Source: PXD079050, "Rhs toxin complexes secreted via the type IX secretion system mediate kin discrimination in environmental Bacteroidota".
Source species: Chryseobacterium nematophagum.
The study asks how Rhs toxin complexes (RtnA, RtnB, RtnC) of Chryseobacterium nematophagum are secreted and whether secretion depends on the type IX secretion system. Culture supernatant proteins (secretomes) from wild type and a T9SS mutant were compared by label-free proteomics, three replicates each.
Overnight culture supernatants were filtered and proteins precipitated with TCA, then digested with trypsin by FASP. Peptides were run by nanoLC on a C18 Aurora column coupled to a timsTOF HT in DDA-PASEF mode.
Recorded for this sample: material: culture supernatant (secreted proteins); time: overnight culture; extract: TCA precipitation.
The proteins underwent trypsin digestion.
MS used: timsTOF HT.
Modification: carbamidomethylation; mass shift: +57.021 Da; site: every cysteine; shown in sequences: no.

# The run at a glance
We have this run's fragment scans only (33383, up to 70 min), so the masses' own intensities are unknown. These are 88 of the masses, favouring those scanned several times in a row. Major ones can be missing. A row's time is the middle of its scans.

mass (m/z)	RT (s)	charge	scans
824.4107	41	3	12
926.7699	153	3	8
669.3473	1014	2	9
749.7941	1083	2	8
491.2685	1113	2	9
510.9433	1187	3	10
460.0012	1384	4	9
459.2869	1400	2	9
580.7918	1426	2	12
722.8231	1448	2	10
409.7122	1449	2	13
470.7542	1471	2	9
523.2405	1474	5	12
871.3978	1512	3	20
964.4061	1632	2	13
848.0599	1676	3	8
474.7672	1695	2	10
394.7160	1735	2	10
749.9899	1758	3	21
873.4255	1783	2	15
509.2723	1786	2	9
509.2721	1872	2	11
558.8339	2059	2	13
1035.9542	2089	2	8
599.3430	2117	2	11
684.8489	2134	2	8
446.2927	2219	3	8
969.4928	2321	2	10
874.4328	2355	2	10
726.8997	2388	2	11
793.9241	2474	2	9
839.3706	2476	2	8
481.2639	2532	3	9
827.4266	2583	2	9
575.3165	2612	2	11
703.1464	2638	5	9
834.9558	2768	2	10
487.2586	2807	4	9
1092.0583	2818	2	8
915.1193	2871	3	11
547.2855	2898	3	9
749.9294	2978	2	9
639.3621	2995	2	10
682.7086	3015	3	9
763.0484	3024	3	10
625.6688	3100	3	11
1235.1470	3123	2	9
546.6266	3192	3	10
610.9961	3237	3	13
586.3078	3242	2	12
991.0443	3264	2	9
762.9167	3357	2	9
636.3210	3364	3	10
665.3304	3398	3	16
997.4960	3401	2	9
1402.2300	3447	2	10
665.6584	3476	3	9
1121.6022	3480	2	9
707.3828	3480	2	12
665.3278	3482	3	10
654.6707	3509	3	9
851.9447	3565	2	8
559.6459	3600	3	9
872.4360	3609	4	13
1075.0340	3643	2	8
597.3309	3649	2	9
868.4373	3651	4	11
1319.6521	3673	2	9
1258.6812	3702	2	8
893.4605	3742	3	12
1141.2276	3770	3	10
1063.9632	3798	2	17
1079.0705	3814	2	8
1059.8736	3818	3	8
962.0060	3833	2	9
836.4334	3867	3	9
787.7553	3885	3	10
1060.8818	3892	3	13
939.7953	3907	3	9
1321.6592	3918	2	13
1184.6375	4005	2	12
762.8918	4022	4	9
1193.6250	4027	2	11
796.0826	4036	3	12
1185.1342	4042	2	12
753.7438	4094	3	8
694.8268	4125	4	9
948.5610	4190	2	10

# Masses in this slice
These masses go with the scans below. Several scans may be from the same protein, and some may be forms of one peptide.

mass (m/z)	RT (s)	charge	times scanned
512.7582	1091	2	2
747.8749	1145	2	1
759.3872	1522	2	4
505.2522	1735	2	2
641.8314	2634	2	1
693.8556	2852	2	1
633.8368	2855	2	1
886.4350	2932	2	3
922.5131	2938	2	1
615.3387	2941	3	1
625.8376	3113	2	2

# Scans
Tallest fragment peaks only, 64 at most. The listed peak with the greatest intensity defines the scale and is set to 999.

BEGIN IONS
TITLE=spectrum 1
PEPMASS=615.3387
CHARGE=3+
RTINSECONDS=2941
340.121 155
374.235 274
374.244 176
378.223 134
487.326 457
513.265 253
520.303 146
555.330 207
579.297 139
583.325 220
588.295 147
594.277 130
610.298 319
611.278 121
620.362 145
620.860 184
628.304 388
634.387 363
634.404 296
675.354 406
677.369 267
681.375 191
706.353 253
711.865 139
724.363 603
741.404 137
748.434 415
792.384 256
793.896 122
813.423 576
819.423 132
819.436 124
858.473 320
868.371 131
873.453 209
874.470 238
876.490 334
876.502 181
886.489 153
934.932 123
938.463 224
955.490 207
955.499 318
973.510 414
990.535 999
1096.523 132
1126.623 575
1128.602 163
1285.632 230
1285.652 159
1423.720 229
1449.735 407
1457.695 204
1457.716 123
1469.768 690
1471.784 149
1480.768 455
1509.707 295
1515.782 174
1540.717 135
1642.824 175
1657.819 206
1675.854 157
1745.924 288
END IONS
Top hit: GTLQNNLINQNFINLK (90%)
Source protein: Aromatic hydrocarbon degradation protein (D1632_07930, A0A3M7LC37)
Assigned peaks: 374.244 [y3+], 487.326 [y4+], 634.387 [y5+], 748.434 [y6+], 876.490 [y7+], 990.535 [y8+], 628.304 [b6+], 973.510 [y8-NH3+], 610.298 [b6-H2O+], 611.278 [b6-NH3+], 724.363 [b7-NH3+]

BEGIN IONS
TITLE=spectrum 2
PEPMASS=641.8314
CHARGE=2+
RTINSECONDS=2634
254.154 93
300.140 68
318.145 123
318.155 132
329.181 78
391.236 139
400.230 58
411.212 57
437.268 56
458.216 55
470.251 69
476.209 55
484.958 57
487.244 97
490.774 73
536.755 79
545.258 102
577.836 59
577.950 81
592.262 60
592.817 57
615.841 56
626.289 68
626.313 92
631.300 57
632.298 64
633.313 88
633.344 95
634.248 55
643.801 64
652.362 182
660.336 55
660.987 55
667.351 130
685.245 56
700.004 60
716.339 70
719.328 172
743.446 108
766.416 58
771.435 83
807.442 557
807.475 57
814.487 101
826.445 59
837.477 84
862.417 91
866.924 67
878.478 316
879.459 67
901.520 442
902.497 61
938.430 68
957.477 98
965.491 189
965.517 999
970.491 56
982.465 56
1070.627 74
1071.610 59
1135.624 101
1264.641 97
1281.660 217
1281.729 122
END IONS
Top hit: M[+15.9949]GISAGVM[+15.9949]LPFK (99%)
Source protein: Aromatic hydrocarbon degradation protein (D1632_07930, A0A3M7LC37)
Assigned peaks: 391.236 [y3+], 807.442 [y7+], 878.478 [y8+], 965.517 [y9+], 1135.624 [y11+], 318.145 [b3+], 476.209 [b5+], 632.298 [b7+], 743.446 [y7-CH4SO+], 1071.610 [y11-CH4SO+], 300.140 [b3-H2O+], 633.313 [parent-NH3++], 329.181 [GISA internal]

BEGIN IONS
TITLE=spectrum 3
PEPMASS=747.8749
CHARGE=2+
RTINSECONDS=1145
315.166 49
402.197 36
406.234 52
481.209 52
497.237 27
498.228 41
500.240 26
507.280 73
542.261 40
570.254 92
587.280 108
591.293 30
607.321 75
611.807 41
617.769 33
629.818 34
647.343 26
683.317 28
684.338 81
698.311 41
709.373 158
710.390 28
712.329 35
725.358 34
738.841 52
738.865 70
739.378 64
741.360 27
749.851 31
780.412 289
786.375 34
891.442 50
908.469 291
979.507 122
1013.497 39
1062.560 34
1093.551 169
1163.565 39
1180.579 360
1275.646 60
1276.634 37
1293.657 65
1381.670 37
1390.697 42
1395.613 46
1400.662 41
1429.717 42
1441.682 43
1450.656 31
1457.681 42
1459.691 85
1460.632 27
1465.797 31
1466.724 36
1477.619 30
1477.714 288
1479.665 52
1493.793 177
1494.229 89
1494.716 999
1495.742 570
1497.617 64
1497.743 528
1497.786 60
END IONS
Top hit: SNISNAQATTTATSK (99%)
Source protein: HlyD family secretion protein (D1632_07960, A0A3M7LDJ5)
Assigned peaks: 406.234 [y4+], 507.280 [y5+], 709.373 [y7+], 780.412 [y8+], 908.469 [y9+], 979.507 [y10+], 1093.551 [y11+], 1180.579 [y12+], 1293.657 [y13+], 647.343 [y13++], 315.166 [b3+], 402.197 [b4+], 587.280 [b6+], 786.375 [b8+], 591.293 [y6-NH3+], 891.442 [y9-NH3+], 1163.565 [y12-NH3+], 1275.646 [y13-H2O+], 1276.634 [y13-NH3+], 1390.697 [y14-NH3+], 498.228 [b5-H2O+], 570.254 [b6-NH3+], 698.311 [b7-NH3+], 738.865 [parent-H2O++]

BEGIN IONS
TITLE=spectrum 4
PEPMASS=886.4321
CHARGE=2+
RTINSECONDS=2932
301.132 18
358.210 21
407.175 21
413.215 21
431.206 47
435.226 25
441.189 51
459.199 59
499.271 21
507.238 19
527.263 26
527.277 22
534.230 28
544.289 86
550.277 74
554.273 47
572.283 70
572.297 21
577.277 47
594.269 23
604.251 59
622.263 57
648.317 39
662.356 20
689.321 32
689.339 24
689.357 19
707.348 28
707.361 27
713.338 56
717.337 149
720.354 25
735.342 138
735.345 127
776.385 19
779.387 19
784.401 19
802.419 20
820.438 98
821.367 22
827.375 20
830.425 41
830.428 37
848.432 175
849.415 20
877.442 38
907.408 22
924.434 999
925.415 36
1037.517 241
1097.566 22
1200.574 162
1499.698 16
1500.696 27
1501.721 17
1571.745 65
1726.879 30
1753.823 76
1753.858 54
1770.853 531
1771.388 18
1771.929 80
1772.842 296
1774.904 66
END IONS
Top hit: ISAGGWYLPNYNNFR (99%)
Source protein: Aromatic hydrocarbon degradation protein (D1632_07930, A0A3M7LC37)
Assigned peaks: 550.277 [y4+], 713.338 [y5+], 827.375 [y6+], 924.434 [y7+], 1037.517 [y8+], 1200.574 [y9+], 1500.696 [y12+], 1571.745 [y13+], 572.283 [b6+], 735.345 [b7+], 848.432 [b8+], 907.408 [y7-NH3+], 821.367 [y14-NH3++], 554.273 [b6-H2O+], 717.337 [b7-H2O+], 830.425 [b8-H2O+], 544.289 [a6+], 707.348 [a7+], 820.438 [a8+], 301.132 [GGW internal], 407.175 [GWY internal]

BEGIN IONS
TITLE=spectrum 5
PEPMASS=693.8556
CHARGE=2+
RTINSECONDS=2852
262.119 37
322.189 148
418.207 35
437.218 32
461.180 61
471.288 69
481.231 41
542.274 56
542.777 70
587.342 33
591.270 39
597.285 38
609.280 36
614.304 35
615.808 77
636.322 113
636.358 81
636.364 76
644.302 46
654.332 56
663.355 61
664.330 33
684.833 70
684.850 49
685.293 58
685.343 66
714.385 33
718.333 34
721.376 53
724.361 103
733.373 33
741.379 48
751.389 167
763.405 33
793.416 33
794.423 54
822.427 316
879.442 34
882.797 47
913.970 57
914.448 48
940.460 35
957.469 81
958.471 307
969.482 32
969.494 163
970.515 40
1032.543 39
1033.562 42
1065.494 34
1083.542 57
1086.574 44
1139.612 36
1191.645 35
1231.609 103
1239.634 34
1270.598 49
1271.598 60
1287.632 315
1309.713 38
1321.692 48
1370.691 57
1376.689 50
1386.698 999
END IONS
Top hit: VGFNFADKWFR (99%)
Source protein: Aromatic hydrocarbon degradation protein (D1632_07930, A0A3M7LC37)
Assigned peaks: 322.189 [y2+], 636.364 [y4+], 751.389 [y5+], 822.427 [y6+], 969.494 [y7+], 1083.542 [y8+], 542.274 [y8++], 615.808 [y9++], 1287.632 [y10+], 418.207 [b4+], 636.322 [b6+], 879.442 [b8+], 733.373 [y5-H2O+], 1270.598 [y10-NH3+], 684.850 [parent-H2O++], 685.343 [parent-NH3++], 1386.698 [parent+], 542.777 [y8++ M+1], 1271.598 [y10-NH3+ M+1]

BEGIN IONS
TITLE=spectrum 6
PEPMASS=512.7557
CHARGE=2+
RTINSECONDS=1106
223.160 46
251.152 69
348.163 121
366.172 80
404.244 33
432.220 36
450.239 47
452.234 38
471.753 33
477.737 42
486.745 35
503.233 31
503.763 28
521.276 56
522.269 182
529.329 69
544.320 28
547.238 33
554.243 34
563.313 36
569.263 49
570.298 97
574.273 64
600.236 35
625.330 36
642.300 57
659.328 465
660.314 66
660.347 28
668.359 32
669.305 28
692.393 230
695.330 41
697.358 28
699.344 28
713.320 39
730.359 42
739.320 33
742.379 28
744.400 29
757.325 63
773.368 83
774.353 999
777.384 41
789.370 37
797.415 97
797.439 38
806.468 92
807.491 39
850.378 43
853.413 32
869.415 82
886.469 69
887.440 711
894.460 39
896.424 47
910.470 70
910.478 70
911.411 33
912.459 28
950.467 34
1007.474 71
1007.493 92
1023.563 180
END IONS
Top hit: unassigned

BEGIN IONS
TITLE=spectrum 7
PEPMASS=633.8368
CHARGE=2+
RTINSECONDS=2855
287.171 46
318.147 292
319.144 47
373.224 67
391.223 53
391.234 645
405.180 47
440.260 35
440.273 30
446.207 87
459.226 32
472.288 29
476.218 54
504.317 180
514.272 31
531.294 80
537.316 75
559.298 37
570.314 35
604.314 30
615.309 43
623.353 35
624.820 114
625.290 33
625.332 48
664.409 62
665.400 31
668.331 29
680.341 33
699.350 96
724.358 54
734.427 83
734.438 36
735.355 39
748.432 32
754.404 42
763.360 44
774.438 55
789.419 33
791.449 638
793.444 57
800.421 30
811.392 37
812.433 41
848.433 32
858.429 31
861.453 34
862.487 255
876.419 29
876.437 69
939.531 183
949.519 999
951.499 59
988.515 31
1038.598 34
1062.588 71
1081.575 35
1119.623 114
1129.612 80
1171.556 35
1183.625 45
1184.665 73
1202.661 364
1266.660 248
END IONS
Compared with scan 2, the neutral mass is about 15.99 Da lighter. The peaks in common include scan 2's b3+, b5+ and y3+. Moved by the same mass: that scan's y7+ to 791.449, y8+ to 862.487, y9+ to 949.519, y11+ to 1119.623.
Top hit: M[+15.9949]GISAGVMLPFK (99%)
Source protein: Aromatic hydrocarbon degradation protein (D1632_07930, A0A3M7LC37)
Assigned peaks: 391.234 [y3+], 504.317 [y4+], 734.427 [y6+], 791.449 [y7+], 862.487 [y8+], 949.519 [y9+], 1119.623 [y11+], 318.147 [b3+], 405.180 [b4+], 476.218 [b5+], 876.437 [b9+], 373.224 [y3-H2O+], 699.350 [b8-CH4SO+], 812.433 [b9-CH4SO+], 858.429 [b9-H2O+], 848.433 [a9+], 1266.660 [parent+]

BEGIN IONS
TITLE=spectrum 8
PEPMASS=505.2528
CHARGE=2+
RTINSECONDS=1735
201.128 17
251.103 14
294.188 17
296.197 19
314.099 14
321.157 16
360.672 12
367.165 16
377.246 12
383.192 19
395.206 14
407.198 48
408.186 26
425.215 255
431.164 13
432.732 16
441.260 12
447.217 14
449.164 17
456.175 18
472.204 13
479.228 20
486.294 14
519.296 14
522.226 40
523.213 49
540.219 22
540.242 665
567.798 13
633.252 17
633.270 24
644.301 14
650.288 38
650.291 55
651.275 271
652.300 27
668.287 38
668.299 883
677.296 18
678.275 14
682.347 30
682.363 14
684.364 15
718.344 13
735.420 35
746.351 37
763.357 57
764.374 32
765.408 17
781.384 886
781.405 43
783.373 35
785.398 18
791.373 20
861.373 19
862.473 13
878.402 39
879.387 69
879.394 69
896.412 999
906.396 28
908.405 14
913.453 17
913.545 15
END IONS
Top hit: LDLQDSYR (99%)
Source protein: Aromatic hydrocarbon degradation protein (D1632_07930, A0A3M7LC37)
Assigned peaks: 425.215 [y3+], 540.242 [y4+], 668.299 [y5+], 781.384 [y6+], 896.412 [y7+], 321.157 [y2-NH3+], 408.186 [y3-NH3+], 522.226 [y4-H2O+], 523.213 [y4-NH3+], 650.288 [y5-H2O+], 651.275 [y5-NH3+], 878.402 [y7-H2O+], 879.387 [y7-NH3+], 251.103 [SY internal], 472.204 [DLQD internal]

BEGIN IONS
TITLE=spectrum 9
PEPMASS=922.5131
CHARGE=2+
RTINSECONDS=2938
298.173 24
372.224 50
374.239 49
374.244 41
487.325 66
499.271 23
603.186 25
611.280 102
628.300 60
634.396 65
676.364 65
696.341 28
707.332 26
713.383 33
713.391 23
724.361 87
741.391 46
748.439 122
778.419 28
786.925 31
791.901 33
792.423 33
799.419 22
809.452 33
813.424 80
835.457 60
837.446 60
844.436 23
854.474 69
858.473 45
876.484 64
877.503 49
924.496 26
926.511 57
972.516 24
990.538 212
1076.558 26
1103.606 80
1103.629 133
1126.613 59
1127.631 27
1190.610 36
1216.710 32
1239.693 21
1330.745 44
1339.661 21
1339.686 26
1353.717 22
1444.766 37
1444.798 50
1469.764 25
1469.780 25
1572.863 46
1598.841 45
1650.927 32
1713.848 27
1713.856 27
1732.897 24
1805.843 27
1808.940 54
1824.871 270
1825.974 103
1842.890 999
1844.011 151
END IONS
The same neutral mass as scan 1, at another charge and at about the same time. Shared peaks include scan 1's b6+, y3+, y4+, y5+, y6+, y7+ and y8+.
Top hit: GTLQNNLINQNFINLK (99%)
Source protein: Aromatic hydrocarbon degradation protein (D1632_07930, A0A3M7LC37)
Assigned peaks: 374.239 [y3+], 487.325 [y4+], 634.396 [y5+], 748.439 [y6+], 876.484 [y7+], 990.538 [y8+], 1103.629 [y9+], 1216.710 [y10+], 1330.745 [y11+], 1444.798 [y12+], 1572.863 [y13+], 786.925 [y13++], 628.300 [b6+], 741.391 [b7+], 854.474 [b8+], 778.419 [y13-NH3++], 611.280 [b6-NH3+], 724.361 [b7-NH3+], 837.446 [b8-NH3+], 1339.686 [b12-H2O+], 713.391 [a7+], 1844.011 [parent+]

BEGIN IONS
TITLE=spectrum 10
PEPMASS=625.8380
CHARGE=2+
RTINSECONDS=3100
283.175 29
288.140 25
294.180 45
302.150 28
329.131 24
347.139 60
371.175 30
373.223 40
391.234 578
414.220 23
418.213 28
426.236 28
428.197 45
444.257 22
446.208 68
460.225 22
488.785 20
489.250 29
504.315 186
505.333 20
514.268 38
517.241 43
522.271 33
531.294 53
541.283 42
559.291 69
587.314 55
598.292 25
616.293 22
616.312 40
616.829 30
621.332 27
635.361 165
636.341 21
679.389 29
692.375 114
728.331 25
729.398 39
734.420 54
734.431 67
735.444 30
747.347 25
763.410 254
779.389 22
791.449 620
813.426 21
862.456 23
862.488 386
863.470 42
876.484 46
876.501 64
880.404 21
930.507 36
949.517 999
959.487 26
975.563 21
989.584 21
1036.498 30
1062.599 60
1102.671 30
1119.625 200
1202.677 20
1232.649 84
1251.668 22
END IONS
Relative to scan 7, this peptide measures about 16.00 Da lighter. Recurring here: scan 7's y3+, y4+, y6+, y7+, y8+, y9+ and y11+. Moved by the same mass: scan 7's b3+ to 302.150, b5+ to 460.225.
Top hit: MGISAGVMLPFK (99%)
Source protein: Aromatic hydrocarbon degradation protein (D1632_07930, A0A3M7LC37)
Assigned peaks: 294.180 [y2+], 391.234 [y3+], 504.315 [y4+], 635.361 [y5+], 734.431 [y6+], 791.449 [y7+], 862.488 [y8+], 949.517 [y9+], 1062.599 [y10+], 1119.625 [y11+], 302.150 [b3+], 460.225 [b5+], 517.241 [b6+], 616.312 [b7+], 747.347 [b8+], 373.223 [y3-H2O+], 371.175 [b4-H2O+], 598.292 [b7-H2O+], 489.250 [a6+], 616.829 [parent-H2O++], 288.140 [GVM internal]

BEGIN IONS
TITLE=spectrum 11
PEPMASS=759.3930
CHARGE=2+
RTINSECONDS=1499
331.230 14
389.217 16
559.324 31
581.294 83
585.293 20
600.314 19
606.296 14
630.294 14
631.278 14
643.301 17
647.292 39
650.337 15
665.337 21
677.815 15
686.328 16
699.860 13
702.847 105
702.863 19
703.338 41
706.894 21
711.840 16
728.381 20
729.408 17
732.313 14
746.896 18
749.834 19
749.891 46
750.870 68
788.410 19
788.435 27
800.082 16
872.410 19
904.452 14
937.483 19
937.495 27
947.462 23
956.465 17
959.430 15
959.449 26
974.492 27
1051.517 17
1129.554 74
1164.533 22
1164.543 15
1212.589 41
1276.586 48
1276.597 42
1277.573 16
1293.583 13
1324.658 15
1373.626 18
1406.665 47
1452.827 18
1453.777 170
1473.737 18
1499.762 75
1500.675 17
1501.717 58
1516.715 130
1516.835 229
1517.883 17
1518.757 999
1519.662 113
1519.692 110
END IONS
Top hit: IKM[+15.9949]GLSYQPYSSK (99%)
Source protein: Aromatic hydrocarbon degradation protein (D1632_07930, A0A3M7LC37)
Assigned peaks: 581.294 [y5+], 872.410 [y7+], 959.449 [y8+], 1129.554 [y10+], 1276.586 [y11+], 702.847 [y12++], 389.217 [b3+], 559.324 [b5+], 937.483 [b8+], 686.328 [b12++], 1212.589 [y11-CH4SO+], 630.294 [y11-NH3++], 677.815 [b12-NH3++], 750.870 [parent-NH3++]

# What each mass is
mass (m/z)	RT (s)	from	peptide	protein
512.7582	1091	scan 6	no label	-
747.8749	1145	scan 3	SNISNAQATTTATSK	HlyD family secretion protein (A0A3M7LDJ5)
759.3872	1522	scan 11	IKM[+15.9949]GLSYQPYSSK	Aromatic hydrocarbon degradation protein (A0A3M7LC37)
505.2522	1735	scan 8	LDLQDSYR	Aromatic hydrocarbon degradation protein (A0A3M7LC37)
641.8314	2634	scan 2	M[+15.9949]GISAGVM[+15.9949]LPFK	Aromatic hydrocarbon degradation protein (A0A3M7LC37)
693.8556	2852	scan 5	VGFNFADKWFR	Aromatic hydrocarbon degradation protein (A0A3M7LC37)
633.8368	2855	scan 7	M[+15.9949]GISAGVMLPFK	Aromatic hydrocarbon degradation protein (A0A3M7LC37)
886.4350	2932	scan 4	ISAGGWYLPNYNNFR	Aromatic hydrocarbon degradation protein (A0A3M7LC37)
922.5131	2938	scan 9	GTLQNNLINQNFINLK	Aromatic hydrocarbon degradation protein (A0A3M7LC37)
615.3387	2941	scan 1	GTLQNNLINQNFINLK	Aromatic hydrocarbon degradation protein (A0A3M7LC37)
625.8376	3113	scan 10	MGISAGVMLPFK	Aromatic hydrocarbon degradation protein (A0A3M7LC37)

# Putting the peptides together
- Scans 1, 2, 4, 5, 7, 8, 9, 10 and 11: 6 peptides of Aromatic hydrocarbon degradation protein (D1632_07930, A0A3M7LC37). These scans cover residues 116-128, 315-337, 366-377 and 397-423 of its 428 residues.